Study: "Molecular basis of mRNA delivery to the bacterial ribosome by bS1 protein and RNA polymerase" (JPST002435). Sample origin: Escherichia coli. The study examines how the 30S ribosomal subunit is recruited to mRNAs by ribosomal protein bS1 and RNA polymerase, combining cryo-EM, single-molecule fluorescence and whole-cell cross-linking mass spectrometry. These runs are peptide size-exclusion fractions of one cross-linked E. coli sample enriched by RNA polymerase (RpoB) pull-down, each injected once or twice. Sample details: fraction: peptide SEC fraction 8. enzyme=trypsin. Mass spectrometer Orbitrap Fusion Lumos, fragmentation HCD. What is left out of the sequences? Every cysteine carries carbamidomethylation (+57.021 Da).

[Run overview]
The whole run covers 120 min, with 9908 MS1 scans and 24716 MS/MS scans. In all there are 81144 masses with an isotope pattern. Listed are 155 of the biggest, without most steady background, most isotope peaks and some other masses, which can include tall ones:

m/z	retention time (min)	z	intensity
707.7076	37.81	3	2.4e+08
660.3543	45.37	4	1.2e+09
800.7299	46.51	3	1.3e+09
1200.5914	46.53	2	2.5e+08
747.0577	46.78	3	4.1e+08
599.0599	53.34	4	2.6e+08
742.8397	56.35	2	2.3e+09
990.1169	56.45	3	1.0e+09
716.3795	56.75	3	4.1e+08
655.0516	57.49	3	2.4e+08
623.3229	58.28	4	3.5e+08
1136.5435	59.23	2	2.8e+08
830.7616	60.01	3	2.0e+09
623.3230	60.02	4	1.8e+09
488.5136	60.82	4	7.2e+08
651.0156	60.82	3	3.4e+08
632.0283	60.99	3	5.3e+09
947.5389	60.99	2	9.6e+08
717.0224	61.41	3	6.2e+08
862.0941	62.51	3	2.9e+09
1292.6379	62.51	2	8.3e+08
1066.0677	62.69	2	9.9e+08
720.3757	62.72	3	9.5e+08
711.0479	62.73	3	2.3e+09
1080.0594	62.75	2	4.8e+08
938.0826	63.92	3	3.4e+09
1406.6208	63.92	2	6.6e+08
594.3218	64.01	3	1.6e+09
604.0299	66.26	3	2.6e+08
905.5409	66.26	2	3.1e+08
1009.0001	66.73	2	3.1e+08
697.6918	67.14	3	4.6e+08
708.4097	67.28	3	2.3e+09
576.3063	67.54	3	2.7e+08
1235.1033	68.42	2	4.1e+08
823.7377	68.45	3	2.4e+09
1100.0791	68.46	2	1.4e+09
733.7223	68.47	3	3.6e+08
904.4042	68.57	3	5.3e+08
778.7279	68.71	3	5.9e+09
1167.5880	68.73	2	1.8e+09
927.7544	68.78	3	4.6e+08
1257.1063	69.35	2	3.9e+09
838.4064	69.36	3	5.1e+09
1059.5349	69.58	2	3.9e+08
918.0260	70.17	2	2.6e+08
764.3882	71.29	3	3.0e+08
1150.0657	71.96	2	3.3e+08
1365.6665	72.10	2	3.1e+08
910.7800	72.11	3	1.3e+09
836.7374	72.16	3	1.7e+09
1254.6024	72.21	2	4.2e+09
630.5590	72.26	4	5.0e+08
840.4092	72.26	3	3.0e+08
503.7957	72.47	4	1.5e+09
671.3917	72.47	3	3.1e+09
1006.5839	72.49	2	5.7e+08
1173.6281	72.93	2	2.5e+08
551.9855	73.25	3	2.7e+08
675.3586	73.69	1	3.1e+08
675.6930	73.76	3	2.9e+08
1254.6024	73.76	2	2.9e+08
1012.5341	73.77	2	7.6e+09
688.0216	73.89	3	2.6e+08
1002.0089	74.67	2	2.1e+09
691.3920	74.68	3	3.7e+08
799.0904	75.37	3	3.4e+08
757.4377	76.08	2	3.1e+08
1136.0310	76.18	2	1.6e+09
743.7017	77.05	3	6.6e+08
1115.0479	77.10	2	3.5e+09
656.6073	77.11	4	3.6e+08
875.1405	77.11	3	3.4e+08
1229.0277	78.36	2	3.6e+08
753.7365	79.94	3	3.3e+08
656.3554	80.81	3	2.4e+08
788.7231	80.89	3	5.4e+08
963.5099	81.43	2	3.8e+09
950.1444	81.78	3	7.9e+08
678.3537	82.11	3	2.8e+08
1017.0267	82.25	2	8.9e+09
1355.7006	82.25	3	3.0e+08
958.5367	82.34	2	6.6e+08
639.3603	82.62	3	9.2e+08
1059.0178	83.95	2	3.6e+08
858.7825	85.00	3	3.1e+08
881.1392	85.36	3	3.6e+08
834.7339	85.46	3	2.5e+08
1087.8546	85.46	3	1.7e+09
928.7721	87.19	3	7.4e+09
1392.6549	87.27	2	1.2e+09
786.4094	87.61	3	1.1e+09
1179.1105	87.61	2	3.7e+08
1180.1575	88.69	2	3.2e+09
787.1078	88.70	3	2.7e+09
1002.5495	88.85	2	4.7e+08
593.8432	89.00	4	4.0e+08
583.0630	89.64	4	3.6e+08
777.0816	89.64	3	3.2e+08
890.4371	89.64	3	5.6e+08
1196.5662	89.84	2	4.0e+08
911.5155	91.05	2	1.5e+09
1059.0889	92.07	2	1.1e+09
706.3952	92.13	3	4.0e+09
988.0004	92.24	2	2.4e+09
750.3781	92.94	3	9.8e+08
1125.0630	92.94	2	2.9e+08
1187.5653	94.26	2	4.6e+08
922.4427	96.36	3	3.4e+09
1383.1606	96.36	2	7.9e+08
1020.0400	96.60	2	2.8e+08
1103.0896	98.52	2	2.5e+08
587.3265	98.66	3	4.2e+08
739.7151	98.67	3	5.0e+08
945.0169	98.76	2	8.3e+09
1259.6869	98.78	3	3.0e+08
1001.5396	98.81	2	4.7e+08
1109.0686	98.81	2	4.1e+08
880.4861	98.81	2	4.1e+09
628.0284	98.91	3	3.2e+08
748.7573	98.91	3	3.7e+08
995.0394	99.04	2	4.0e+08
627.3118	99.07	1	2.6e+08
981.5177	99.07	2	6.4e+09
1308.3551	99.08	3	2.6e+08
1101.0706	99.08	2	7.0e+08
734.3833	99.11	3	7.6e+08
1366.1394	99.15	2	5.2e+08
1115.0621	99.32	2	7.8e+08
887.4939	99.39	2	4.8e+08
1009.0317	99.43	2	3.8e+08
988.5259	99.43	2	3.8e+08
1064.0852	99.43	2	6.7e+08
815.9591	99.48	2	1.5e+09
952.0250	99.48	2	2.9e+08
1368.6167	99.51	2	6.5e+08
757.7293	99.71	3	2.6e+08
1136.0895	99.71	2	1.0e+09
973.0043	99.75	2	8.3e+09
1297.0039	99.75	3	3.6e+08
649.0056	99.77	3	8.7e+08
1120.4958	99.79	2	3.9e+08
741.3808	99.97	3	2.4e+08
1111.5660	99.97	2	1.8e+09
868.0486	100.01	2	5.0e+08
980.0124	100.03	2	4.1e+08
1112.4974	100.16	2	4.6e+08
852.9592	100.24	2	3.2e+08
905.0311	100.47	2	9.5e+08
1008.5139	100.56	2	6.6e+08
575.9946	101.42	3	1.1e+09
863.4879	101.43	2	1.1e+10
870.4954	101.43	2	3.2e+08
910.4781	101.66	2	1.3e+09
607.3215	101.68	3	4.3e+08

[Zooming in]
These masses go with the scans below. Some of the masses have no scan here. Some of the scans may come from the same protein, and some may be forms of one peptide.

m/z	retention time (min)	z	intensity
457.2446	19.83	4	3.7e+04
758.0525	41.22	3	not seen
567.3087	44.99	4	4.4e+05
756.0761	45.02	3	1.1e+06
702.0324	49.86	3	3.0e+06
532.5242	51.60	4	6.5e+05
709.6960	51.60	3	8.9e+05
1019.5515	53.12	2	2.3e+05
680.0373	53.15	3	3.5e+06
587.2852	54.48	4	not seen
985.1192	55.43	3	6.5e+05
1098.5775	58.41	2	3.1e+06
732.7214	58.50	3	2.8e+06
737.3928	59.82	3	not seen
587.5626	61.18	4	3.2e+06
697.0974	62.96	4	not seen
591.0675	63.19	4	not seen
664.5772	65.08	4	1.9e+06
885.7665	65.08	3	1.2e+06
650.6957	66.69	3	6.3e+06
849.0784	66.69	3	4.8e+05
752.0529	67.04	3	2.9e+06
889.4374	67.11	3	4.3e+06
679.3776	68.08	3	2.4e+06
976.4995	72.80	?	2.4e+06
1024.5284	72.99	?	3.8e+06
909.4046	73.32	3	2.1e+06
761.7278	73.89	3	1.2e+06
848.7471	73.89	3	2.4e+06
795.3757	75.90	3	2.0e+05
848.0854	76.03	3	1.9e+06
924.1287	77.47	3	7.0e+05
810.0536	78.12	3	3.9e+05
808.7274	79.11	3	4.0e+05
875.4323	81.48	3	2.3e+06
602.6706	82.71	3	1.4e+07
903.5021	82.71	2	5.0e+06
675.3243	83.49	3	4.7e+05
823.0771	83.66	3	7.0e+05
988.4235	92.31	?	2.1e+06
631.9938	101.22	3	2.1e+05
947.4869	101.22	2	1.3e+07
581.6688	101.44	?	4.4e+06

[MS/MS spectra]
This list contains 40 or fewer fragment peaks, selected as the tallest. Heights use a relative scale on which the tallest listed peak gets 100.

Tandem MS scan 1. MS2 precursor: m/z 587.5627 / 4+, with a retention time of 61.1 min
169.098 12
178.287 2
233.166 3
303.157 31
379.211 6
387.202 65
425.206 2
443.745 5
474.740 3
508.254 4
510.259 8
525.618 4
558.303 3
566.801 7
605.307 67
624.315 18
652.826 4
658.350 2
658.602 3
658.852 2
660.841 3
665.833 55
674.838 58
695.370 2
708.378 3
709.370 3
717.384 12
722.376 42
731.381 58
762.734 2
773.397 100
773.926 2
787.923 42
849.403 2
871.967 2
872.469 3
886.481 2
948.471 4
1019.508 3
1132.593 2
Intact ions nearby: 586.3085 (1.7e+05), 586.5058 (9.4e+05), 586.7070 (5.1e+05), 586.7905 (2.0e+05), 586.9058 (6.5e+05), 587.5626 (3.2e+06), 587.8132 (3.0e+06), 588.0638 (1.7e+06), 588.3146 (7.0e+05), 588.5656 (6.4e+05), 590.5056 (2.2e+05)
Identified fragments: [(169.098, "PA internal"), (233.166, "a2"), (303.157, "y5 2+"), (379.211, "y3"), (387.202, "y7 2+"), (425.206, "b7 2+"), (443.745, "y8 2+"), (474.740, "b8 2+"), (508.254, "y4"), (510.259, "b9 2+"), (525.618, "b14 3+"), (566.801, "b10 2+"), (605.307, "y5"), (624.315, "b11 2+"), (665.833, "b12-H2O 2+"), (674.838, "b12 2+"), (722.376, "b13-H2O 2+"), (731.381, "b13 2+"), (773.397, "y7"), (787.923, "b14 2+"), (849.403, "b7"), (871.967, "b16 2+"), (872.469, "b16 2+ 13C"), (886.481, "y8"), (948.471, "b8"), (1019.508, "b9"), (1132.593, "b10")]
Peptide call: FIGHEQHVALDTLLPAPEFGR
Assignment confidence: 99%

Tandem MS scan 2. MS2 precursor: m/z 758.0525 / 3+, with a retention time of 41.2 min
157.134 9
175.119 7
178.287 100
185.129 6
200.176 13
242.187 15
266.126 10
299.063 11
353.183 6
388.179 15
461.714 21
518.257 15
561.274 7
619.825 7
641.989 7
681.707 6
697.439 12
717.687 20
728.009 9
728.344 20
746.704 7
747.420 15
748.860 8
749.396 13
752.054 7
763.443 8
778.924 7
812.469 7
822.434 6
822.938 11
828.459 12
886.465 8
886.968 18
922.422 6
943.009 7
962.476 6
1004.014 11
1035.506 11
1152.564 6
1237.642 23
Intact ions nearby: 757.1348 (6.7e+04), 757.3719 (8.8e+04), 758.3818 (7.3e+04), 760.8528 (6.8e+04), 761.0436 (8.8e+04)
Identified fragments: [(266.126, "b2"), (388.179, "b7 2+"), (461.714, "b8 2+"), (518.257, "b9 2+"), (749.396, "y13 2+"), (752.054, "prec-H2O 3+"), (922.422, "b8"), (962.476, "b17 2+"), (1004.014, "y18 2+"), (1035.506, "b9"), (1237.642, "y11")]
Peptide call: HQGDVTHFLPENVHQALMAK
Assignment confidence: 90%

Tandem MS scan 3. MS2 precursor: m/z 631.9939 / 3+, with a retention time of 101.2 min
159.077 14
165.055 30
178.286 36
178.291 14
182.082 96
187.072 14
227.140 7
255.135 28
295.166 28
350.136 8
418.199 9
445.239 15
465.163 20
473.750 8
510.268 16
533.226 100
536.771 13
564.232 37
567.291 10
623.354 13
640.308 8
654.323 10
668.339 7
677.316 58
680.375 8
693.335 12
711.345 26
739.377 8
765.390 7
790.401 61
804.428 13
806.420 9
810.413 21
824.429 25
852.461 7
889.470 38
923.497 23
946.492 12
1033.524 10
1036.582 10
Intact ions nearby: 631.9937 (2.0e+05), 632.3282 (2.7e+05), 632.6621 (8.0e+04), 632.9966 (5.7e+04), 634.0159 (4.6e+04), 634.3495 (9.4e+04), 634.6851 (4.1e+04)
Identified fragments: [(159.077, "a2"), (182.082, "y1"), (187.072, "b2"), (295.166, "y2"), (350.136, "b3"), (465.163, "b4"), (564.232, "b5"), (677.316, "b6"), (790.401, "b7"), (804.428, "y9"), (889.470, "b8"), (946.492, "b9"), (1033.524, "b10")]
Peptide call: DAYDVLIVGSGPAGAAAAIY
Assignment confidence: 99%

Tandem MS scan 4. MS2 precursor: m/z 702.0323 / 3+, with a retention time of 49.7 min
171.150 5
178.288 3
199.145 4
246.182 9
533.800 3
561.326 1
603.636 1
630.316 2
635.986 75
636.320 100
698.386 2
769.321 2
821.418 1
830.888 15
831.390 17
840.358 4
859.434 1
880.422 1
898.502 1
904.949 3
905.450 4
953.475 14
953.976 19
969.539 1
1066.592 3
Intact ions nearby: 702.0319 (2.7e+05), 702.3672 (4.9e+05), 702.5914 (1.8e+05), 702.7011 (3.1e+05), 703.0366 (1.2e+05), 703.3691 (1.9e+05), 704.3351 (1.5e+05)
Identified fragments: [(171.150, "a2"), (199.145, "b2"), (246.182, "y2"), (533.800, "y10 2+"), (561.326, "y5"), (603.636, "y17 3+"), (635.986, "y18 3+"), (636.320, "y18 3+ 13C"), (698.386, "y6"), (898.502, "y8"), (904.949, "y17 2+"), (905.450, "y17 2+ 13C"), (953.475, "y18 2+"), (953.976, "y18 2+ 13C"), (969.539, "y9"), (1066.592, "y10")]
Peptide call: VVPPEAMENAPASLHSLDVK
Assignment confidence: 90%

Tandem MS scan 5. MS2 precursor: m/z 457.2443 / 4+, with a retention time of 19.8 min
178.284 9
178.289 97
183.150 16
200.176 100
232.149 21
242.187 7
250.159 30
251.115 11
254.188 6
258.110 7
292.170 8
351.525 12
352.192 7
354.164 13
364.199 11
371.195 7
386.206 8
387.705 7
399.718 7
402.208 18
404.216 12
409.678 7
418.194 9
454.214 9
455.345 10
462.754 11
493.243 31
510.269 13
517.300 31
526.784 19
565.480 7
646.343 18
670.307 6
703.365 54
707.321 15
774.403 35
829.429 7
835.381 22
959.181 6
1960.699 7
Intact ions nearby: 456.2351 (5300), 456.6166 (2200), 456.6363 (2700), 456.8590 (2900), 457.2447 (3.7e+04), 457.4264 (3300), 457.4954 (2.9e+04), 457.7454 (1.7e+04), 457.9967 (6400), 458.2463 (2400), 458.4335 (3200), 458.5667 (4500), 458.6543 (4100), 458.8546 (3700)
Identified fragments: [(352.192, "y5 2+"), (364.199, "b6 2+"), (387.705, "y6 2+"), (404.216, "b7-NH3 2+"), (493.243, "y8-NH3 2+"), (526.784, "b9 2+"), (703.365, "y5"), (774.403, "y6")]
Peptide call: RLNSQQPEVAEQLWK
Assignment confidence: 60%

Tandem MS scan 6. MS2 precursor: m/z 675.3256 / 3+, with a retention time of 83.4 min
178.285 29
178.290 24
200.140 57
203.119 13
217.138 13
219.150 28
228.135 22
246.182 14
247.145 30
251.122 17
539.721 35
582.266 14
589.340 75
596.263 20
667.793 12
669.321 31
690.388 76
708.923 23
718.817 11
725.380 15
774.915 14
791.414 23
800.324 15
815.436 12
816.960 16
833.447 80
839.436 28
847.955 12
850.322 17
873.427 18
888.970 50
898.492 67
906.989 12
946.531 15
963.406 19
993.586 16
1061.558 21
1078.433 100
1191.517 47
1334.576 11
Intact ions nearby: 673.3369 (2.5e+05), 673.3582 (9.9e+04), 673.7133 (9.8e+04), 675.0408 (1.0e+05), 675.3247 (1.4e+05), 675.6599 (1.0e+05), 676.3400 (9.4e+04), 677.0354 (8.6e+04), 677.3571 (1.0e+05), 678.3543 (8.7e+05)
Identified fragments: [(251.122, "a2"), (539.721, "b9 2+"), (589.340, "y5"), (596.263, "b10 2+"), (667.793, "b11 2+"), (669.321, "prec-H2O 3+"), (690.388, "y6"), (815.436, "y7-H2O"), (833.447, "y7"), (850.322, "b7"), (873.427, "y15 2+"), (946.531, "y8"), (963.406, "b8"), (1061.558, "y9"), (1078.433, "b9"), (1191.517, "b10"), (1334.576, "b11")]
Peptide call: FMDDHGFLDIE[+14.0157]TPMLTK
Assignment confidence: 40%

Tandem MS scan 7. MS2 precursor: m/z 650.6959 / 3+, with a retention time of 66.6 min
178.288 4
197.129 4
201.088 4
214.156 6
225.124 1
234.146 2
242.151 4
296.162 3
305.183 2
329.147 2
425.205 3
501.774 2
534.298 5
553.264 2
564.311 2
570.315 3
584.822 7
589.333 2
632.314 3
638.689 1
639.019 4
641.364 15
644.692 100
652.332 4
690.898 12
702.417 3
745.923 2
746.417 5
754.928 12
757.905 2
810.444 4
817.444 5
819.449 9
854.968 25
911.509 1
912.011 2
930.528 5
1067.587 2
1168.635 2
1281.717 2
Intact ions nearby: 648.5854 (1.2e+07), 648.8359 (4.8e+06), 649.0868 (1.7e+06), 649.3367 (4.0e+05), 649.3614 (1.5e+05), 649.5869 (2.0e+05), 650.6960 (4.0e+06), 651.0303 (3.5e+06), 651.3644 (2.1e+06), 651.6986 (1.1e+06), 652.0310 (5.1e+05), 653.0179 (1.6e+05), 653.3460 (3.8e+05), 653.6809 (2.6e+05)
Identified fragments: [(201.088, "AE internal"), (214.156, "a2"), (225.124, "b2-NH3"), (234.146, "y2"), (242.151, "b2"), (296.162, "b3-NH3"), (305.183, "y3"), (329.147, "AEQ internal"), (425.205, "b4-NH3"), (501.774, "b9-H2O 2+"), (534.298, "y10 2+"), (553.264, "b5-NH3"), (570.315, "y16 3+"), (584.822, "y11 2+"), (589.333, "y6"), (641.364, "y12 2+"), (644.692, "prec-H2O 3+"), (652.332, "b6-NH3"), (690.898, "y13 2+"), (702.417, "y7"), (745.923, "y14-H2O 2+"), (746.417, "y14-NH3 2+"), (754.928, "y14 2+"), (757.905, "b14-H2O 2+"), (810.444, "y15-H2O 2+"), (817.444, "y8"), (819.449, "y15 2+"), (854.968, "y16 2+"), (911.509, "y17 2+"), (912.011, "y17 2+ 13C"), (930.528, "y9"), (1067.587, "y10"), (1168.635, "y11"), (1281.717, "y12")]
Peptide call: QLAEQVLTHLDLNGIASK
Assignment confidence: 99%

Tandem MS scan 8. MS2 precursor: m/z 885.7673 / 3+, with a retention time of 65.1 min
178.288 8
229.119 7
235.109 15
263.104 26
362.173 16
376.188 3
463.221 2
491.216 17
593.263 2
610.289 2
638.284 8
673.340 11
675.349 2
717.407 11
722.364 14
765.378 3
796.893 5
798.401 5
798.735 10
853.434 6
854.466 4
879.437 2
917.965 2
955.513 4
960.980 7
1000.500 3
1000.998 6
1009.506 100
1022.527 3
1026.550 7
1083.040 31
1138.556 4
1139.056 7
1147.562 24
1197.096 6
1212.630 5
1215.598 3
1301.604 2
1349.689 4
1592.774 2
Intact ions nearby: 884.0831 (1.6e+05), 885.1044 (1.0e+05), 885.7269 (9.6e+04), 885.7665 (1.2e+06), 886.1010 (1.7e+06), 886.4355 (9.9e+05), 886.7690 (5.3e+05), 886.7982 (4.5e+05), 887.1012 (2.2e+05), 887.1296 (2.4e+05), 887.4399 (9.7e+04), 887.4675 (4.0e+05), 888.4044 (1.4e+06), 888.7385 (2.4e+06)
Identified fragments: [(229.119, "VE internal"), (235.109, "a2"), (263.104, "b2"), (362.173, "b3"), (376.188, "FVE internal"), (463.221, "a4"), (491.216, "b4"), (610.289, "a5"), (638.284, "b5"), (675.349, "y11 2+"), (717.407, "y6"), (765.378, "y19 3+"), (796.893, "y13 2+"), (798.401, "y20 3+"), (798.735, "y20 3+ 13C"), (853.434, "y14 2+"), (854.466, "y7"), (955.513, "y8"), (960.980, "y16 2+"), (1000.500, "y17-H2O 2+"), (1000.998, "y17-NH3 2+"), (1009.506, "y17 2+"), (1026.550, "y9"), (1083.040, "y18 2+"), (1138.556, "y19-H2O 2+"), (1139.056, "y19-NH3 2+"), (1147.562, "y19 2+"), (1197.096, "y20 2+"), (1212.630, "y10"), (1349.689, "y11"), (1592.774, "y13")]
Peptide call: DFVEFPSQINEHWATHPQVFAR
Assignment confidence: 99%

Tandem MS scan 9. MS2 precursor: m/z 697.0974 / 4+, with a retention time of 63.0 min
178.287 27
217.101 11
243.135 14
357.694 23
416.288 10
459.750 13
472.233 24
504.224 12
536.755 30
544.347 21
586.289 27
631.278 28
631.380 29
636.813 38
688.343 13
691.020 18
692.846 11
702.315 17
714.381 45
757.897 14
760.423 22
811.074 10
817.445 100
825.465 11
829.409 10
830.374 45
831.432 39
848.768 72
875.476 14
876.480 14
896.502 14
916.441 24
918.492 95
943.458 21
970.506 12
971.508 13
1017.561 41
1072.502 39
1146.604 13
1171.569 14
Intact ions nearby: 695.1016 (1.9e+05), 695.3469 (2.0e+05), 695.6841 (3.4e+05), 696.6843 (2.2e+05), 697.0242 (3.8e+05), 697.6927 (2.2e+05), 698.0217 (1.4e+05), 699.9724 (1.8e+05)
Identified fragments: [(504.224, "b9-H2O 2+"), (692.846, "prec-NH3 4+"), (757.897, "y13 2+"), (831.432, "y14 2+")]
Peptide call: IHNGDMQQTVFGILGINEEEQREK
Assignment confidence: 60%
Likely also present: MQEEIAQLEVTGESGAGLVK, charge 3, m/z 697.02; its peaks: y4 416.288, y6 544.347, b5 631.278, y7 631.380, b6 702.315, y8 760.423, y9 817.445, b7 830.374, y10 918.492, b8 943.458, y11 1017.561, b9 1072.502, y12 1146.604, b10 1171.569

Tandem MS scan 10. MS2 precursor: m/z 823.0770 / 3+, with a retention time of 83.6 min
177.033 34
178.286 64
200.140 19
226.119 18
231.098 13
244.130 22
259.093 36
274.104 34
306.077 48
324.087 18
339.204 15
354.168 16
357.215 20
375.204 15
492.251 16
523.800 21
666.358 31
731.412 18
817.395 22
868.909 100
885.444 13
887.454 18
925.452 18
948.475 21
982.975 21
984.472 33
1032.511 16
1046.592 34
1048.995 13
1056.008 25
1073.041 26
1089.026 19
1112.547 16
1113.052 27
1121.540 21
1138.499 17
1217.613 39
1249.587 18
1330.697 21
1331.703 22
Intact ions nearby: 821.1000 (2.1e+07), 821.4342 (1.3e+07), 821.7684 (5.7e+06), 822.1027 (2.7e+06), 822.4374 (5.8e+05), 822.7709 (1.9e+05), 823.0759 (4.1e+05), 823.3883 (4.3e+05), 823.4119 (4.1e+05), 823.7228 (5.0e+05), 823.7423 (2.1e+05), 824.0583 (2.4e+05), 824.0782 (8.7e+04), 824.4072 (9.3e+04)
Identified fragments: [(226.119, "b2-H2O"), (244.130, "b2"), (339.204, "b3-H2O"), (357.215, "b3"), (375.204, "LFN internal"), (731.412, "b6"), (817.395, "prec-NH3 3+"), (868.909, "y14 2+"), (885.444, "y7"), (925.452, "y15 2+"), (1032.511, "y8"), (1056.008, "y17 2+"), (1112.547, "y18 2+"), (1113.052, "y18 2+ 13C")]
Peptide call: DKLFNLPFNMNTFHQMWGVK
Assignment confidence: 90%

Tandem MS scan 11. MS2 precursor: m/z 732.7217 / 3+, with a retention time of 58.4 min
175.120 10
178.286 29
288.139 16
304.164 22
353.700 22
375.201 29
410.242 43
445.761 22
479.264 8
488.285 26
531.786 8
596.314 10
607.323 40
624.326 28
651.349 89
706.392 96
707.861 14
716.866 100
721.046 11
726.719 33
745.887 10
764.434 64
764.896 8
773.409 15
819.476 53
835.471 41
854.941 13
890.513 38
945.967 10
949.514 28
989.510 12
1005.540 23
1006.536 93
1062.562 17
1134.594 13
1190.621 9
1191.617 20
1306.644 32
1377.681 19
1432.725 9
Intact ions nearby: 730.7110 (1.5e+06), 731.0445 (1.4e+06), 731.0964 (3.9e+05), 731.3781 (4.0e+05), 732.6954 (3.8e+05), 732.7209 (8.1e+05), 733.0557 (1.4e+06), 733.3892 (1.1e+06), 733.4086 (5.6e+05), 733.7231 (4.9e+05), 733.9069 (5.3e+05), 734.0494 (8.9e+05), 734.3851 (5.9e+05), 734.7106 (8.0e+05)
Identified fragments: [(175.120, "y1"), (304.164, "y2"), (353.700, "b6 2+"), (375.201, "y3"), (410.242, "b7 2+"), (445.761, "b8 2+"), (479.264, "b4"), (488.285, "y4"), (531.786, "b10 2+"), (596.314, "y11 2+"), (607.323, "b5"), (624.326, "b12 2+"), (651.349, "y5"), (706.392, "b6"), (707.861, "b14-H2O 2+"), (716.866, "b14 2+"), (726.719, "prec-H2O 3+"), (745.887, "y14 2+"), (764.434, "y6"), (764.896, "b15-NH3 2+"), (773.409, "b15 2+"), (819.476, "b7"), (835.471, "y7"), (854.941, "b16 2+"), (890.513, "b8"), (949.514, "y8"), (989.510, "y9-NH3"), (1005.540, "b9"), (1006.536, "y9"), (1062.562, "b10"), (1134.594, "y10"), (1190.621, "b11"), (1191.617, "y11"), (1306.644, "y12"), (1377.681, "y13"), (1432.725, "b14")]
Peptide call: HVEIQVLADGQGNAIYLAER
Assignment confidence: 99%

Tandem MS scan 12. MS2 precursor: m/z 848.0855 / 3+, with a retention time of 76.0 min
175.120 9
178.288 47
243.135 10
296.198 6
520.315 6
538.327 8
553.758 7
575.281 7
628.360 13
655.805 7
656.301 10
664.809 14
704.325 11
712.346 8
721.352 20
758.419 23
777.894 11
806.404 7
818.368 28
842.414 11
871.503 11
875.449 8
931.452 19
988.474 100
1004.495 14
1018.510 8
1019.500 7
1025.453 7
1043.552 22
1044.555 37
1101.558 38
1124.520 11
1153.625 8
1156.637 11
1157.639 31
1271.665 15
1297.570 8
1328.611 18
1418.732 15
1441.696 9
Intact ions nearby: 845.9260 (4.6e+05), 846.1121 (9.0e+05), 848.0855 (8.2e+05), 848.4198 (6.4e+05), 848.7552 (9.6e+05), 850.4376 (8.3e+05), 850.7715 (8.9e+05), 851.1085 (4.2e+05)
Identified fragments: [(175.120, "y1"), (553.758, "b10-H2O 2+"), (575.281, "y4"), (655.805, "b12-H2O 2+"), (656.301, "b12-NH3 2+"), (664.809, "b12 2+"), (704.325, "y5"), (712.346, "b13-H2O 2+"), (721.352, "b13 2+"), (777.894, "b14 2+"), (806.404, "b15 2+"), (818.368, "y6"), (842.414, "prec-NH3 3+"), (931.452, "y7"), (988.474, "y8"), (1025.453, "b9"), (1101.558, "y9"), (1124.520, "b10"), (1271.665, "y11"), (1328.611, "b12"), (1418.732, "y12"), (1441.696, "b13")]
Peptide call: IHNGDMQQTVFGILGINEEE[+14.0157]QR
Assignment confidence: 45%
Lower-ranked matches: IHNGDMQQTVFGILGINEE[+14.0157]EQR 45%

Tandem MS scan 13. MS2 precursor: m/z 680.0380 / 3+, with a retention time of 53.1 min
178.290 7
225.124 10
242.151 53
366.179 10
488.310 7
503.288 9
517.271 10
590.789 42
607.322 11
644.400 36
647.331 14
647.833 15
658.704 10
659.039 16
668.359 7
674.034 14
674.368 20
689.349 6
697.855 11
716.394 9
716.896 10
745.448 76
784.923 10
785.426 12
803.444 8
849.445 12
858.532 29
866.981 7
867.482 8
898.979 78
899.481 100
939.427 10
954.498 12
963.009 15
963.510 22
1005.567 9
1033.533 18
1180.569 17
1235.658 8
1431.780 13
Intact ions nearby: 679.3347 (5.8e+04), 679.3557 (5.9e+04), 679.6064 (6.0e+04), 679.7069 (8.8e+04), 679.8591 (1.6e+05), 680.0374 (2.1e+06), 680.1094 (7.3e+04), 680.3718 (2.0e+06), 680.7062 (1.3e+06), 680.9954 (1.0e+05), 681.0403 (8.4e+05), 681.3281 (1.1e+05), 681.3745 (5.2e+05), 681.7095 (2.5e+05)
Identified fragments: [(225.124, "b2-NH3"), (242.151, "b2"), (366.179, "VEH internal"), (488.310, "y4"), (503.288, "y9 2+"), (517.271, "b9 2+"), (590.789, "b10 2+"), (607.322, "b5"), (644.400, "y6"), (647.331, "b11 2+"), (647.833, "b11 2+ 13C"), (658.704, "prec-CH4SO 3+"), (659.039, "prec-CH4SO 3+ 13C"), (674.034, "prec-H2O 3+"), (674.368, "prec-NH3 3+"), (689.349, "b12-NH3 2+"), (697.855, "b12 2+"), (716.394, "y13 2+"), (716.896, "y13 2+ 13C"), (745.448, "y7"), (784.923, "y14 2+"), (785.426, "b7-H2O"), (803.444, "b7"), (849.445, "y15 2+"), (858.532, "y8"), (866.981, "y16-CH4SO 2+"), (867.482, "y16-CH4SO 2+ 13C"), (898.979, "y16 2+"), (899.481, "y16 2+ 13C"), (954.498, "y17-NH3 2+"), (963.009, "y17 2+"), (963.510, "y17 2+ 13C"), (1005.567, "y9"), (1033.533, "b9"), (1180.569, "b10"), (1235.658, "y11"), (1431.780, "y13")]
Peptide call: IQVEHPVTEM[+15.9949]ITGVDLIK
Assignment confidence: 99%

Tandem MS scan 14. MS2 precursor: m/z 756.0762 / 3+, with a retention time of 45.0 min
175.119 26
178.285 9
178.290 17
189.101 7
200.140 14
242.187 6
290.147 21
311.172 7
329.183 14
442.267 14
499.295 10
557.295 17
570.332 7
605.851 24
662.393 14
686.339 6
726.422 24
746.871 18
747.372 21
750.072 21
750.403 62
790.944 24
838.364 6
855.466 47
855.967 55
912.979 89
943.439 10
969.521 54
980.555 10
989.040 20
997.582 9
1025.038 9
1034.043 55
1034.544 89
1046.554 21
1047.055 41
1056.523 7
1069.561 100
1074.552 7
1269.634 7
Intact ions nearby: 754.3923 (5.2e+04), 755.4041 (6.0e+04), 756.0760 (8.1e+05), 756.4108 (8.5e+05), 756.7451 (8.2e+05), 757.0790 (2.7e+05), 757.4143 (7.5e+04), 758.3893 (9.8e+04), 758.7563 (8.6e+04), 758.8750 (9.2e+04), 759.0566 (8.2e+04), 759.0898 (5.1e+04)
Identified fragments: [(175.119, "y1"), (200.140, "b2"), (290.147, "y2"), (311.172, "b3-H2O"), (329.183, "b3"), (442.267, "b4"), (499.295, "y8 2+"), (557.295, "b5"), (570.332, "y10 2+"), (605.851, "y11 2+"), (662.393, "y12 2+"), (686.339, "b6"), (726.422, "y13 2+"), (750.072, "prec-H2O 3+"), (750.403, "prec-NH3 3+"), (790.944, "y14 2+"), (855.466, "y15 2+"), (855.967, "y15 2+ 13C"), (912.979, "y16 2+"), (943.439, "b8"), (969.521, "y17 2+"), (980.555, "y8-NH3"), (989.040, "b18 2+"), (997.582, "y8"), (1025.038, "y18-H2O 2+"), (1034.043, "y18 2+"), (1034.544, "y18 2+ 13C"), (1046.554, "b19 2+"), (1047.055, "b19 2+ 13C"), (1056.523, "b9"), (1069.561, "y19 2+"), (1269.634, "b12")]
Peptide call: KAEIDEEQLAAAPVIIREDR
Assignment confidence: 99%

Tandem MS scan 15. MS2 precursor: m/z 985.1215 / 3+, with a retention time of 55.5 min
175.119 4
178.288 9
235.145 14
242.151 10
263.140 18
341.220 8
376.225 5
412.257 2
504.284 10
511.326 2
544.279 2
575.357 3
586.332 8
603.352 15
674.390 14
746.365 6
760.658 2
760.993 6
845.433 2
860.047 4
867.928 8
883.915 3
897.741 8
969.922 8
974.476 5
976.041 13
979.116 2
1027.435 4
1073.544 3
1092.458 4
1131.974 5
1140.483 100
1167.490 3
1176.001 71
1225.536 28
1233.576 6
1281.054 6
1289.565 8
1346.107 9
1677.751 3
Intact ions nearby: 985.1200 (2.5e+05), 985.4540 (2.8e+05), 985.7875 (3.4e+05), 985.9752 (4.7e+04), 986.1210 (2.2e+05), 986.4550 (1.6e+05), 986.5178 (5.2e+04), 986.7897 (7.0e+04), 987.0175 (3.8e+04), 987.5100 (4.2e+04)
Identified fragments: [(175.119, "y1"), (235.145, "a2"), (242.151, "LQ internal"), (263.140, "b2"), (341.220, "VLQ internal"), (376.225, "b3"), (412.257, "LQVA internal"), (504.284, "b4"), (575.357, "a5"), (586.332, "y5"), (603.352, "b5"), (674.390, "b6"), (746.365, "y6"), (845.433, "y7"), (860.047, "y22 3+"), (897.741, "y23 3+"), (969.922, "y16 2+"), (974.476, "y8"), (979.116, "prec-H2O 3+"), (1027.435, "y17 2+"), (1073.544, "y9"), (1131.974, "y19-NH3 2+"), (1140.483, "y19 2+"), (1167.490, "y20-NH3 2+"), (1176.001, "y20 2+"), (1225.536, "y21 2+"), (1233.576, "y10"), (1281.054, "y22-NH3 2+"), (1289.565, "y22 2+"), (1346.107, "y23 2+"), (1677.751, "y14")]
Peptide call: YVLQVAPEDCTGCNLCVEVCPAKDR
Assignment confidence: 99%

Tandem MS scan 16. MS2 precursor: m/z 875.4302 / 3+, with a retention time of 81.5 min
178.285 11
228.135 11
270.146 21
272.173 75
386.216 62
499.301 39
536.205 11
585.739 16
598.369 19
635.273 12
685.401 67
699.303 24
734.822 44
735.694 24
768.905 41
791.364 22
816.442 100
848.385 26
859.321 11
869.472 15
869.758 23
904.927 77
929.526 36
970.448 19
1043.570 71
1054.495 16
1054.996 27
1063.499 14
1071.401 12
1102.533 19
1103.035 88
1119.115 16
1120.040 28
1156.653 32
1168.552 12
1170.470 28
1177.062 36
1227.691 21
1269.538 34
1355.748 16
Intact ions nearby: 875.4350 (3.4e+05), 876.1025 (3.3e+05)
Identified fragments: [(228.135, "VQ internal"), (270.146, "b3-H2O"), (272.173, "y2"), (386.216, "y3"), (499.301, "y4"), (536.205, "b9 2+"), (585.739, "b10 2+"), (598.369, "y5"), (635.273, "b11 2+"), (685.401, "y6"), (699.303, "b12 2+"), (734.822, "b13 2+"), (791.364, "b14 2+"), (816.442, "y7"), (848.385, "b15 2+"), (859.321, "b7"), (869.758, "prec-NH3 3+"), (904.927, "b16 2+"), (929.526, "y8"), (970.448, "b17 2+"), (1043.570, "y9"), (1054.495, "b19-H2O 2+"), (1054.996, "b19-H2O 2+ 13C"), (1063.499, "b19 2+"), (1071.401, "b9"), (1120.040, "b20 2+"), (1156.653, "y10"), (1168.552, "b21-NH3 2+"), (1170.470, "b10"), (1177.062, "b21 2+"), (1227.691, "y11"), (1269.538, "b11"), (1355.748, "y12")]
Peptide call: SLSCHNCPDVVQALNLMSVLNPR
Assignment confidence: 99%

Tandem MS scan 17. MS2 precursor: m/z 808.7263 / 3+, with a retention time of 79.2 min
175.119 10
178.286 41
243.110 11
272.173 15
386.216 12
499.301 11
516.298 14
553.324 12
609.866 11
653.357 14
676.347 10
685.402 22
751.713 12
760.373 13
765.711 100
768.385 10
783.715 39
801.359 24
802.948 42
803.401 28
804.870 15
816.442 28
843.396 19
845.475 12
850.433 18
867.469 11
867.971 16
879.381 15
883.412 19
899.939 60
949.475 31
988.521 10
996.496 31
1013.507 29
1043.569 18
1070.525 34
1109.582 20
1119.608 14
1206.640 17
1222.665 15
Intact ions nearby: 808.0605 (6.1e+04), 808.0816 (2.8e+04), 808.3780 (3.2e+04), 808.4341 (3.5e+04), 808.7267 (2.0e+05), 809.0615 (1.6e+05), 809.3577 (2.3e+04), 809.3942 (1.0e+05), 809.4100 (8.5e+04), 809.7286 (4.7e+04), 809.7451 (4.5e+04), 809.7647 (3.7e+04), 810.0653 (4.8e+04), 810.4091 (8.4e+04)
Compared with scan 16, this peptide measures about 200.11 Da lighter. Shared peaks include that scan's y2, y3, y4, y6, y7 and y9. Shifted by that mass, divided by the ion's charge: scan 16's b16 2+ to 804.870 (b14 2+ here).
Identified fragments: [(175.119, "y1"), (272.173, "y2"), (386.216, "y3"), (499.301, "y4"), (685.402, "y6"), (804.870, "b14 2+"), (816.442, "y7"), (1043.569, "y9")]
Peptide call: SCHNCPDVVQALNLMSVLNPR
Assignment confidence: 90%

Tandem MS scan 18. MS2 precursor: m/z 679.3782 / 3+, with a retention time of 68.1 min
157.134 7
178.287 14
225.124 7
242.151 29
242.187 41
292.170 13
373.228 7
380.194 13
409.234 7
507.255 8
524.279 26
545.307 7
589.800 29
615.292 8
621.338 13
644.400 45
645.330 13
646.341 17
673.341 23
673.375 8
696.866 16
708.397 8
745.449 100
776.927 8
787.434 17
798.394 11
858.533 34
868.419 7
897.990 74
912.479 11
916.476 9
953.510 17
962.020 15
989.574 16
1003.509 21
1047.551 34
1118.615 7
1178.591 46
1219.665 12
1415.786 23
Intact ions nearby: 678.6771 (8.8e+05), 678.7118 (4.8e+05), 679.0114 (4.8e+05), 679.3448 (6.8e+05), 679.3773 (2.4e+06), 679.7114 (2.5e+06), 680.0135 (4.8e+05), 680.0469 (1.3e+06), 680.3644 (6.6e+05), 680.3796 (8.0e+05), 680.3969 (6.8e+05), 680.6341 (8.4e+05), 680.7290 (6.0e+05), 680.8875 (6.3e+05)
Against scan 13, the neutral mass is about 1.98 Da lighter. The peaks in common include scan 13's b2, y6, y7 and y8. Moved by the same mass, divided by the ion's charge: that scan's b10 to 1178.591, b10 2+ to 589.800, b11 2+ to 646.341, b12 2+ to 696.866, y16 2+ to 897.990.
Identified fragments: [(225.124, "b2-NH3"), (242.151, "b2"), (242.187, "y2-H2O"), (373.228, "y7 2+"), (380.194, "VE[+14.0157]H internal"), (409.234, "b7 2+"), (524.279, "b9 2+"), (589.800, "b10 2+"), (621.338, "b5"), (644.400, "y6"), (646.341, "b11 2+"), (673.375, "prec-H2O 3+"), (696.866, "b12 2+"), (708.397, "y13 2+"), (745.449, "y7"), (776.927, "y14 2+"), (858.533, "y8"), (897.990, "y16 2+"), (953.510, "y17-NH3 2+"), (962.020, "y17 2+"), (989.574, "y9"), (1047.551, "b9"), (1118.615, "y10"), (1178.591, "b10"), (1219.665, "y11"), (1415.786, "y13")]
Peptide call: IQVE[+14.0157]HPVTEMITGVDLIK
Assignment confidence: 90%

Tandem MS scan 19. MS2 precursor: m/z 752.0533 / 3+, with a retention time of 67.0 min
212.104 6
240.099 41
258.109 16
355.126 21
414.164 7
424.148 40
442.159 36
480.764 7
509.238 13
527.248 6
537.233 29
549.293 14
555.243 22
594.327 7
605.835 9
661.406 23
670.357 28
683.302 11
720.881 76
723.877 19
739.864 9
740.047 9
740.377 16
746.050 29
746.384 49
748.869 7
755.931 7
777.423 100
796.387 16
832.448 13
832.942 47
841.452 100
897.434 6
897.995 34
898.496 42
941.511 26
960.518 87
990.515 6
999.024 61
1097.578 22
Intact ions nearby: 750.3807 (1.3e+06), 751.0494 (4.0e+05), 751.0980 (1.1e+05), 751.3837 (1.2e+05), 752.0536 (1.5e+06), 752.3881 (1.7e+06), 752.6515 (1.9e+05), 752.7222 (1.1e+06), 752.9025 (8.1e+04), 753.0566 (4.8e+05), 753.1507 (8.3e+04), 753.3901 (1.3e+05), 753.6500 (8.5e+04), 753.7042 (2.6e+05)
Identified fragments: [(240.099, "b2-H2O"), (258.109, "b2"), (355.126, "b3-H2O"), (442.159, "b4-H2O"), (480.764, "y8 2+"), (549.293, "y9 2+"), (555.243, "b5-H2O"), (605.835, "y10 2+"), (661.406, "y5"), (670.357, "y11 2+"), (683.302, "b6-H2O"), (720.881, "y12 2+"), (739.864, "b13 2+"), (746.050, "prec-H2O 3+"), (746.384, "prec-NH3 3+"), (777.423, "y13 2+"), (796.387, "b7-H2O"), (832.448, "y14-H2O 2+"), (832.942, "y14-NH3 2+"), (841.452, "y14 2+"), (897.434, "b8-H2O"), (897.995, "y15 2+"), (898.496, "y15 2+ 13C"), (941.511, "y16 2+"), (960.518, "y8"), (990.515, "y17-NH3 2+"), (999.024, "y17 2+"), (1097.578, "y9")]
Peptide call: EQDSLQLTELHPSDYPLLR
Assignment confidence: 99%

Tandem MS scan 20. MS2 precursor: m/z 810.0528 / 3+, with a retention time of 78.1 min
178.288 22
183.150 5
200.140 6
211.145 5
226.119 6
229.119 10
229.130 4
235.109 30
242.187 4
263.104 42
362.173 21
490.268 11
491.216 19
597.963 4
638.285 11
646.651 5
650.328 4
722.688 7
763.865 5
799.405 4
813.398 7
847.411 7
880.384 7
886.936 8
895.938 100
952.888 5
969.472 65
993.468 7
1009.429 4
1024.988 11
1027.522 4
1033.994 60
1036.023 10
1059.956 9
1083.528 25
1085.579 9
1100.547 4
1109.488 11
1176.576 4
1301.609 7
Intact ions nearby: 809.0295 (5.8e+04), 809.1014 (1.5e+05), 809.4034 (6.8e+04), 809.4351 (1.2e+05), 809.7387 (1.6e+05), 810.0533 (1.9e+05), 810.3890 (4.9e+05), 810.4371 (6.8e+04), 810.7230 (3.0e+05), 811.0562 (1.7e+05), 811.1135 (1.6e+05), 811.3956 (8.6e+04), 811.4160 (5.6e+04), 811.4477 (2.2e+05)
Against scan 8, this peptide measures about 227.14 Da lighter. Recurring here: that scan's b2, b3, b4 and b5. Shifted by that mass, divided by the ion's charge: that scan's y6 to 490.268 (y4 here), y9 to 799.405 (y7 here), y16 2+ to 847.411 (y14 2+ here), y17 2+ to 895.938 (y15 2+ here), y18 2+ to 969.472 (y16 2+ here).
Identified fragments: [(226.119, "PQ internal"), (229.119, "VE internal"), (235.109, "a2"), (263.104, "b2"), (362.173, "b3"), (490.268, "y4"), (491.216, "b4"), (638.285, "b5"), (722.688, "y18 3+"), (799.405, "y7"), (847.411, "y14 2+"), (886.936, "y15-H2O 2+"), (895.938, "y15 2+"), (969.472, "y16 2+"), (1024.988, "y17-H2O 2+"), (1033.994, "y17 2+"), (1083.528, "y18 2+")]
Peptide call: DFVEFPSQINEHWATHPQVF
Assignment confidence: 90%

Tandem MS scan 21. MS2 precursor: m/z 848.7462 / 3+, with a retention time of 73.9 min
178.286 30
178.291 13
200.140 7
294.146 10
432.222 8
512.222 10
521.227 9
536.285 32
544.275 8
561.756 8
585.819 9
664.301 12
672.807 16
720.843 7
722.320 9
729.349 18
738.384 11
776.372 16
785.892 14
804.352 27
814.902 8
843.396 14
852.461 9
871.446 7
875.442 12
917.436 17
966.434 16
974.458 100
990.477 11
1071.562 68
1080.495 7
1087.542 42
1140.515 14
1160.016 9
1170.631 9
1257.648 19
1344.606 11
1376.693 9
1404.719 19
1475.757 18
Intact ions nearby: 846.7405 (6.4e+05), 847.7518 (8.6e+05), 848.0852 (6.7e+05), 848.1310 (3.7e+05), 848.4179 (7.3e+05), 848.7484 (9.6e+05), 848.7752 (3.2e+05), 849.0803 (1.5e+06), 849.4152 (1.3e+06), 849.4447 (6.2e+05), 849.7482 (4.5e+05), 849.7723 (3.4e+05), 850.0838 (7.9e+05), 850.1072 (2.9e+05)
Identified fragments: [(432.222, "y3"), (512.222, "b9-H2O 2+"), (521.227, "b9 2+"), (544.275, "y9 2+"), (561.756, "b10-H2O 2+"), (672.807, "b12 2+"), (720.843, "b13-NH3 2+"), (729.349, "b13 2+"), (785.892, "b14 2+"), (804.352, "y6"), (917.436, "y7"), (974.458, "y8"), (1087.542, "y9"), (1140.515, "b10"), (1257.648, "y11"), (1344.606, "b12"), (1404.719, "y12")]
Peptide call: IHNGDM[+15.9949]QQTVFGILGINEEEQR
Assignment confidence: 90%
Likely also present: EIYAFPDKQNGIVPVVGVDGWSR, charge 3, m/z 849.44; its peaks: y7 776.372, y8 875.442, y10 1071.562, y11 1170.631, b12 1376.693, b13 1475.757

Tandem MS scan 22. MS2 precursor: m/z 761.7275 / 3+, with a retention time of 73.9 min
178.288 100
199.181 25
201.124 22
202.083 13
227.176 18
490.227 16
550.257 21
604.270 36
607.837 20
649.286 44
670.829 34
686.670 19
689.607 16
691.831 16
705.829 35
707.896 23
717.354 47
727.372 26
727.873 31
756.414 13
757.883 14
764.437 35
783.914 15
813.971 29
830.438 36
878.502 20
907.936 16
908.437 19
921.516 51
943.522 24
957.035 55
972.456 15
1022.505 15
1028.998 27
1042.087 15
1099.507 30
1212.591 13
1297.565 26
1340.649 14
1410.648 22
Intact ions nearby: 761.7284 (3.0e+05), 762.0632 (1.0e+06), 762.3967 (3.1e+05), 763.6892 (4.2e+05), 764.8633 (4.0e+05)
Identified fragments: [(490.227, "y4"), (550.257, "b9 2+"), (604.270, "y5"), (670.829, "b11 2+"), (717.354, "y6"), (727.372, "b12 2+"), (727.873, "b12 2+ 13C"), (783.914, "b13 2+"), (830.438, "y7"), (943.522, "y8"), (1099.507, "b9"), (1212.591, "b10"), (1340.649, "b11")]
Peptide call: AELHEQYIDIQLLLNGEER
Assignment confidence: 90%

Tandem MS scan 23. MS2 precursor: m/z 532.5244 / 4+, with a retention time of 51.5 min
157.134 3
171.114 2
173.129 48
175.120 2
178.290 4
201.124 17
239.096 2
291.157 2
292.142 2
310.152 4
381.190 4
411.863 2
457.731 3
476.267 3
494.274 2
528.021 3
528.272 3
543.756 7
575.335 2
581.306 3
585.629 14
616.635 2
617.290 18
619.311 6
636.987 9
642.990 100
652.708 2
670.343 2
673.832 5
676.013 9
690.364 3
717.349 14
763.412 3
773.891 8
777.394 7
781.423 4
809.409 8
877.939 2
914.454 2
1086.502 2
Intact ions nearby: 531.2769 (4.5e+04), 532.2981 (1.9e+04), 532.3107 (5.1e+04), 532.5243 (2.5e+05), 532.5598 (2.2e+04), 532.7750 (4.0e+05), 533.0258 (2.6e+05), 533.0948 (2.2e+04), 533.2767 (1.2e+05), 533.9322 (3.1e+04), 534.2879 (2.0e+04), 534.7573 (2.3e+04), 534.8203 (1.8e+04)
Identified fragments: [(171.114, "VA internal"), (173.129, "a2"), (175.120, "y1"), (201.124, "b2"), (291.157, "b6 2+"), (292.142, "ATH-H2O internal"), (310.152, "ATH internal"), (381.190, "ATHA internal"), (411.863, "y11 3+"), (457.731, "y8 2+"), (476.267, "y4"), (528.021, "prec-H2O 4+"), (528.272, "prec-NH3 4+"), (543.756, "y10 2+"), (575.335, "y5"), (581.306, "b6"), (585.629, "y16 3+"), (617.290, "y11 2+"), (619.311, "y17 3+"), (642.990, "y18 3+"), (673.832, "y12 2+"), (676.013, "y19 3+"), (690.364, "y6"), (717.349, "y13 2+"), (763.412, "b8-H2O"), (773.891, "y14 2+"), (777.394, "y7"), (781.423, "b8"), (809.409, "y15 2+"), (877.939, "y16 2+"), (914.454, "y8"), (1086.502, "y10")]
Peptide call: TVATHALSIFGDHSDVMAVR
Assignment confidence: 99%

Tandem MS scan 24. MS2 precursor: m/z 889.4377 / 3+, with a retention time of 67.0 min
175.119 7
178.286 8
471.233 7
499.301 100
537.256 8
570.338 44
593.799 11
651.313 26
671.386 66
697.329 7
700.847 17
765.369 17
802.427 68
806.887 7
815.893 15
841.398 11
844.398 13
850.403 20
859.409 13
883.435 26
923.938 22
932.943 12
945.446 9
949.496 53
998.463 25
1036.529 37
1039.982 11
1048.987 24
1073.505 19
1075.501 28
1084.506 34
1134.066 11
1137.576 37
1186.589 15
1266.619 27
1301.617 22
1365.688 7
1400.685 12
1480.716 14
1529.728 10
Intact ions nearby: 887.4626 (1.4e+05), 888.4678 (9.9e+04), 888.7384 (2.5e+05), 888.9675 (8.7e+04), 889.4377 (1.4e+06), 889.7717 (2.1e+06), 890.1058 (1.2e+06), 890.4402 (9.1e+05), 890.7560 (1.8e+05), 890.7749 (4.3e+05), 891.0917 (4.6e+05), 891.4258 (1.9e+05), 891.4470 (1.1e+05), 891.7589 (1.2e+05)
Identified fragments: [(175.119, "y1"), (471.233, "b4"), (499.301, "y4"), (537.256, "b9 2+"), (570.338, "y5"), (593.799, "b10 2+"), (651.313, "b11 2+"), (671.386, "y6"), (697.329, "b6"), (700.847, "b12 2+"), (765.369, "b13 2+"), (802.427, "y7"), (806.887, "b14-H2O 2+"), (815.893, "b14 2+"), (844.398, "b7"), (850.403, "b15-H2O 2+"), (859.409, "b15 2+"), (883.435, "prec-H2O 3+"), (923.938, "b16-H2O 2+"), (932.943, "b16 2+"), (945.446, "b8"), (949.496, "y8"), (998.463, "b17 2+"), (1036.529, "y9"), (1039.982, "b18-H2O 2+"), (1048.987, "b18 2+"), (1073.505, "b9"), (1075.501, "b19-H2O 2+"), (1084.506, "b19 2+"), (1137.576, "y10"), (1186.589, "b10"), (1266.619, "y11"), (1301.617, "b11"), (1365.688, "y12"), (1400.685, "b12"), (1480.716, "y13"), (1529.728, "b13")]
Peptide call: ADRQPEFTQIDVETSFMTAPQVR
Assignment confidence: 99%

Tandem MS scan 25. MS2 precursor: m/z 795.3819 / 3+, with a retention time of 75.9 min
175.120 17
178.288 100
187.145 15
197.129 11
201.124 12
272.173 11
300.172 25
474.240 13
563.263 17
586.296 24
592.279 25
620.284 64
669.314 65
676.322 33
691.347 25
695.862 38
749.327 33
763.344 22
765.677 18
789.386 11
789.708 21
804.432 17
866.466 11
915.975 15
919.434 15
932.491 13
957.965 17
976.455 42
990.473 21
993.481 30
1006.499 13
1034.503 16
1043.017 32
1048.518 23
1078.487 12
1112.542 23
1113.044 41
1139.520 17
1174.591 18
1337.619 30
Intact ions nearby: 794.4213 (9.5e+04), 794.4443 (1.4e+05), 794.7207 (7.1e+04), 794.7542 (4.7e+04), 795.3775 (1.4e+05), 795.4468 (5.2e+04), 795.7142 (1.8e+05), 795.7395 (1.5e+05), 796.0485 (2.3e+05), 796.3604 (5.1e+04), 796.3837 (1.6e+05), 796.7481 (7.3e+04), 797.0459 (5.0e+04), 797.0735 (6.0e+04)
Identified fragments: [(592.279, "y5"), (691.347, "y6"), (804.432, "y7"), (932.491, "y8"), (1078.487, "b10"), (1174.591, "y11")]
Peptide call: VQNGMFGACLMGNAQLVADCVK via the M+1 peak
Assignment confidence: 90%

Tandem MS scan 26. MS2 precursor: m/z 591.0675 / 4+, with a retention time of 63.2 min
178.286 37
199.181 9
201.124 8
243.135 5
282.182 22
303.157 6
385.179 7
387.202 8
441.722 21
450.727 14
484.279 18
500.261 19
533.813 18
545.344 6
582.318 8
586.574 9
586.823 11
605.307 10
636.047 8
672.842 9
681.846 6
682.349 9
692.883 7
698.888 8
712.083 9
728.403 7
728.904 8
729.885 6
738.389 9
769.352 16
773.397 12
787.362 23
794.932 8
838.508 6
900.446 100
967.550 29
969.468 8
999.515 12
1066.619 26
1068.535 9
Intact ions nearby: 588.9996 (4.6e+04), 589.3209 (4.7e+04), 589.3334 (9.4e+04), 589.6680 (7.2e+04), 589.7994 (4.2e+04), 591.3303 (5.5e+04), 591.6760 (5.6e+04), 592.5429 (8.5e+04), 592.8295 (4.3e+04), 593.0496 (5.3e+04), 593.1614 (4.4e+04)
Identified fragments: [(303.157, "y5 2+"), (387.202, "y7 2+"), (605.307, "y5"), (672.842, "b12-H2O 2+"), (681.846, "b12 2+"), (682.349, "b12 2+ 13C"), (738.389, "b13 2+"), (773.397, "y7"), (794.932, "b14 2+")]
Peptide call: FIGHE[+14.0157]QHVALDTLLPAPEFGR
Assignment confidence: 25%
Lower-ranked matches: FIGHEQHVALD[+14.0157]TLLPAPEFGR 10%

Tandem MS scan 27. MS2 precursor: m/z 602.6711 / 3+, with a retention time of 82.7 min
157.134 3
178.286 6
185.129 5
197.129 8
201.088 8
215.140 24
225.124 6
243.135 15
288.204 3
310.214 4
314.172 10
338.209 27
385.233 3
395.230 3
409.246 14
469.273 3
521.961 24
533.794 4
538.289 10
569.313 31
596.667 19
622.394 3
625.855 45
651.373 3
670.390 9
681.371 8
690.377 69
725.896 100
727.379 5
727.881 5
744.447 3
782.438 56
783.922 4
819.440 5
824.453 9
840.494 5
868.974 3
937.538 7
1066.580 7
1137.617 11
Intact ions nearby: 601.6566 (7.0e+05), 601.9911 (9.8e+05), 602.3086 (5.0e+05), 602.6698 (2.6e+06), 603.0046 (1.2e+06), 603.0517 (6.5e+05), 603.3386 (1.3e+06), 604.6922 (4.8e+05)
Identified fragments: [(157.134, "LA-CO internal"), (185.129, "LA internal"), (201.088, "AE internal"), (215.140, "a2"), (225.124, "b2-H2O"), (243.135, "b2"), (314.172, "LAE internal"), (338.209, "b3-H2O"), (395.230, "y3"), (409.246, "b4-H2O"), (469.273, "y8 2+"), (521.961, "y14 3+"), (533.794, "y9 2+"), (538.289, "b5-H2O"), (569.313, "y10 2+"), (596.667, "prec-H2O 3+"), (622.394, "y5"), (625.855, "y11 2+"), (651.373, "b6-H2O"), (681.371, "y12-H2O 2+"), (690.377, "y12 2+"), (725.896, "y13 2+"), (782.438, "y14 2+"), (824.453, "y7"), (937.538, "y8"), (1066.580, "y9"), (1137.617, "y10")]
Peptide call: ELLAEIAELSDKVTFK
Assignment confidence: 99%

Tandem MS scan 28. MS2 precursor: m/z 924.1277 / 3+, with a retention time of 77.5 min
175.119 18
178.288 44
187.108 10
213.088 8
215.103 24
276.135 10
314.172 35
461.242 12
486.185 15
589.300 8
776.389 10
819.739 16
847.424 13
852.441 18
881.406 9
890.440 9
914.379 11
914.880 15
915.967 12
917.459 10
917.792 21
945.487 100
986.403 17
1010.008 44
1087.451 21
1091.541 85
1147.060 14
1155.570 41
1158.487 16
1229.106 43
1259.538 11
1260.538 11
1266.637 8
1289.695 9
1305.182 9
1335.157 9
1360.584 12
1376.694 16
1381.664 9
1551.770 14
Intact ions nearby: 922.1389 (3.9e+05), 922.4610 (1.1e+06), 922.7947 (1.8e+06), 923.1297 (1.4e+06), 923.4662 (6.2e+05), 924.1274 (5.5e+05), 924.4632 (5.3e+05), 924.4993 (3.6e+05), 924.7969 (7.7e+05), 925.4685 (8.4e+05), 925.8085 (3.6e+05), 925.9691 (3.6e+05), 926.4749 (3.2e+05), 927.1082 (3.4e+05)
Identified fragments: [(175.119, "y1"), (187.108, "a2"), (215.103, "b2"), (276.135, "FQ internal"), (314.172, "b3"), (461.242, "b4"), (589.300, "b5"), (776.389, "y13 2+"), (819.739, "y21 3+"), (847.424, "y15 2+"), (881.406, "b7"), (945.487, "y17 2+"), (1010.008, "y18 2+"), (1091.541, "y19 2+"), (1147.060, "y20-NH3 2+"), (1155.570, "y20 2+"), (1229.106, "y21 2+"), (1266.637, "y10"), (1381.664, "y11"), (1551.770, "y13")]
Peptide call: DVVFQYEPVAAGLDYEATLQEEKR
Assignment confidence: 90%

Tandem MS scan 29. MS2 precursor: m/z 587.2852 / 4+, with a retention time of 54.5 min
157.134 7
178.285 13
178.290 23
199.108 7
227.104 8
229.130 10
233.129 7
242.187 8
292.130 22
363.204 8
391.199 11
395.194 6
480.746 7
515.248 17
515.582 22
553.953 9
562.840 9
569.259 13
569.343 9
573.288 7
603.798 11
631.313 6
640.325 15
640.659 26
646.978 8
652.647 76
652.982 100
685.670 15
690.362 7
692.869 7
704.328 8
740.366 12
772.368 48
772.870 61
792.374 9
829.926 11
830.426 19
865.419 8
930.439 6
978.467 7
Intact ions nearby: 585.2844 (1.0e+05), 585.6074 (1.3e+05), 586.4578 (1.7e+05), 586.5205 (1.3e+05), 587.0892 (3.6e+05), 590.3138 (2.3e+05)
Identified fragments: [(292.130, "b3"), (363.204, "a4"), (391.199, "b4"), (515.248, "y13 3+"), (515.582, "y13 3+ 13C"), (631.313, "b12-H2O 2+"), (640.325, "b12 2+"), (652.647, "y17 3+"), (652.982, "y17 3+ 13C"), (685.670, "y18 3+"), (704.328, "b7"), (740.366, "y13-CH4SO 2+"), (772.368, "y13 2+"), (772.870, "y13 2+ 13C"), (865.419, "y15 2+"), (978.467, "y17 2+")]
Peptide call: AGYVPESVPLEHHMFGMM[+15.9949]LGK
Assignment confidence: 35%
Lower-ranked matches: AGYVPESVPLEHHMFGM[+15.9949]MLGK 30%; AGYVPESVPLEHHM[+15.9949]FGMMLGK 25%

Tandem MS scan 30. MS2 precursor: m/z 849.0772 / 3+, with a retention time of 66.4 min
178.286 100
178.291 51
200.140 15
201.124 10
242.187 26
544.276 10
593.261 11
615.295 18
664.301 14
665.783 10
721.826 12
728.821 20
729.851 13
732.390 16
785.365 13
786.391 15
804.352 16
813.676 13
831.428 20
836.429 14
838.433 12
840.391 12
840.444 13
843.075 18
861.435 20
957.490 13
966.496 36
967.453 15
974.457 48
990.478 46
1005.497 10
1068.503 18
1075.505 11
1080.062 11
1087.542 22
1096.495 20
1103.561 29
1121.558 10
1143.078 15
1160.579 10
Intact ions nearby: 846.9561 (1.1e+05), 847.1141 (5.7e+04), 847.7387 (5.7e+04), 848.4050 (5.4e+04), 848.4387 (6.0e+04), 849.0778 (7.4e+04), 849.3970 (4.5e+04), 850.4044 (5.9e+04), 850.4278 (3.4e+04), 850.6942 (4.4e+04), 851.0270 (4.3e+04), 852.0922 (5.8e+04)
Identified fragments: nothing assigned
Peptide call: none found

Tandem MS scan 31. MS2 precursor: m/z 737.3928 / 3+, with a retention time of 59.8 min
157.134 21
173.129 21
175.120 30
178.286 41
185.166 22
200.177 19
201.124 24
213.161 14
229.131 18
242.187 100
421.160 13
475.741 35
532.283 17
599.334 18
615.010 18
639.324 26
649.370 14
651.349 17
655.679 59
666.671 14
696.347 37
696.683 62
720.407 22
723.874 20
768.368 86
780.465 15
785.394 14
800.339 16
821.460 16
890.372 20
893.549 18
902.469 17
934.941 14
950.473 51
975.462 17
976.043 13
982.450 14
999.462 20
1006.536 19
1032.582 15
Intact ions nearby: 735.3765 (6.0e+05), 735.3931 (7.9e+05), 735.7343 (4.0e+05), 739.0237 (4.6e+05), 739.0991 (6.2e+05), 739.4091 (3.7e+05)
Identified fragments: [(175.120, "y1"), (651.349, "y5"), (720.407, "b6"), (723.874, "b14 2+"), (1006.536, "y9")]
Peptide call: HVE[+14.0157]IQVLADGQGNAIYLAER
Assignment confidence: 35%

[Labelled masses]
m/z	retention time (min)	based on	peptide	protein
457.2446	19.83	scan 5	RLNSQQPEVAEQLWK (uncertain)	ydbK, if the peptide is right
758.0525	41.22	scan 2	HQGDVTHFLPENVHQALMAK	coaD
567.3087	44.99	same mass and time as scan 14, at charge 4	KAEIDEEQLAAAPVIIREDR	argS
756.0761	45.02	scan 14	KAEIDEEQLAAAPVIIREDR	argS
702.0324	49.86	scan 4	VVPPEAMENAPASLHSLDVK	ydbK
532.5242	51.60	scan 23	TVATHALSIFGDHSDVMAVR	ydbK
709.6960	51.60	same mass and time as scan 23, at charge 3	TVATHALSIFGDHSDVMAVR	ydbK
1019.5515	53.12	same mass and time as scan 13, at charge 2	IQVEHPVTEM[+15.9949]ITGVDLIK	accC
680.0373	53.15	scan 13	IQVEHPVTEM[+15.9949]ITGVDLIK	accC
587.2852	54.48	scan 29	AGYVPESVPLEHHMFGMM[+15.9949]LGK (site uncertain)	argS
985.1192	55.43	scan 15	YVLQVAPEDCTGCNLCVEVCPAKDR	ydbK
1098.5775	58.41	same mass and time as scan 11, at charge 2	HVEIQVLADGQGNAIYLAER	accC
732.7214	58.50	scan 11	HVEIQVLADGQGNAIYLAER	accC
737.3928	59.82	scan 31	HVE[+14.0157]IQVLADGQGNAIYLAER (only a guess)	accC, if the peptide is right
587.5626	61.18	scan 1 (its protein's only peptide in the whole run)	FIGHEQHVALDTLLPAPEFGR	pdxB (rests on one peptide)
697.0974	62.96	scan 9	IHNGDMQQTVFGILGINEEEQREK (uncertain)	aspS, if the peptide is right
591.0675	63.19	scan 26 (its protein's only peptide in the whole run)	FIGHE[+14.0157]QHVALDTLLPAPEFGR (only a guess)	pdxB, if the peptide is right (rests on one peptide)
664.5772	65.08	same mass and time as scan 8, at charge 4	DFVEFPSQINEHWATHPQVFAR	dcp
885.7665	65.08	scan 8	DFVEFPSQINEHWATHPQVFAR	dcp
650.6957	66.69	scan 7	QLAEQVLTHLDLNGIASK	argS
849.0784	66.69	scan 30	no label	-
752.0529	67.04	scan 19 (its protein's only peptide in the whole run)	EQDSLQLTELHPSDYPLLR	rlmJ (rests on one peptide)
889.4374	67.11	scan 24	ADRQPEFTQIDVETSFMTAPQVR	aspS
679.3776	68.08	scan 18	IQVE[+14.0157]HPVTEMITGVDLIK	accC
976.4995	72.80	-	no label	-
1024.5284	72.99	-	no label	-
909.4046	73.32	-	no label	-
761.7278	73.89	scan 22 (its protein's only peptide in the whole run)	AELHEQYIDIQLLLNGEER	nanQ (rests on one peptide)
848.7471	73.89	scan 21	IHNGDM[+15.9949]QQTVFGILGINEEEQR	aspS
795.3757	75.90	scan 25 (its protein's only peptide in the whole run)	VQNGMFGACLMGNAQLVADCVK via the M+1 peak	dusA (rests on one peptide)
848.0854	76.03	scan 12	IHNGDMQQTVFGILGINEEE[+14.0157]QR (site uncertain)	aspS
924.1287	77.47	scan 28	DVVFQYEPVAAGLDYEATLQEEKR	yegD
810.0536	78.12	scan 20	DFVEFPSQINEHWATHPQVF	dcp
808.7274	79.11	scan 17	SCHNCPDVVQALNLMSVLNPR	ahpF
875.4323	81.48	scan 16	SLSCHNCPDVVQALNLMSVLNPR	ahpF
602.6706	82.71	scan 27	ELLAEIAELSDKVTFK	ahpF
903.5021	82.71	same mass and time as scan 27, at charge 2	ELLAEIAELSDKVTFK	ahpF
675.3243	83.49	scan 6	FMDDHGFLDIE[+14.0157]TPMLTK (only a guess)	aspS, if the peptide is right
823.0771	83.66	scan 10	DKLFNLPFNMNTFHQMWGVK	glf
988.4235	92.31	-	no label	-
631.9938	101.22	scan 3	DAYDVLIVGSGPAGAAAAIY	ahpF
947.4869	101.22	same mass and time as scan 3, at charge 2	DAYDVLIVGSGPAGAAAAIY	ahpF
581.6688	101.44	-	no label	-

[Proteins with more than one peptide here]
- Scans 3, 16, 17 and 27: 4 peptides of Alkyl hydroperoxide reductase subunit F (ahpF, P35340). These scans cover residues 38-53, 126-148 and 211-230 of its 521 residues.
- Scans 4, 15 and 23: 3 peptides of Probable pyruvate-flavodoxin oxidoreductase (ydbK, P52647). These scans cover residues 111-130, 708-727 and 736-760 of its 1174 residues. Scan 5 may belong here too.
- Scans 7, 14 and 29: 3 peptides of Arginine--tRNA ligase (argS, Q8XCH2). These scans cover residues 57-74, 355-375 and 473-492 of its 577 residues.
- Scans 8 and 20: 2 peptides of Dipeptidyl carboxypeptidase (dcp, P24171). These scans cover residues 496-517 of its 681 residues.
- Scans 11, 13 and 18: 2 peptides of Biotin carboxylase (accC, P24182). These scans cover residues 209-228 and 293-310 of its 449 residues. Scan 31 may belong here too.
- Scans 12, 21 and 24: 2 peptides of Aspartate--tRNA ligase (aspS, P21889). These scans cover residues 223-245 and 490-511 of its 590 residues. Scans 6 and 9 may belong here too.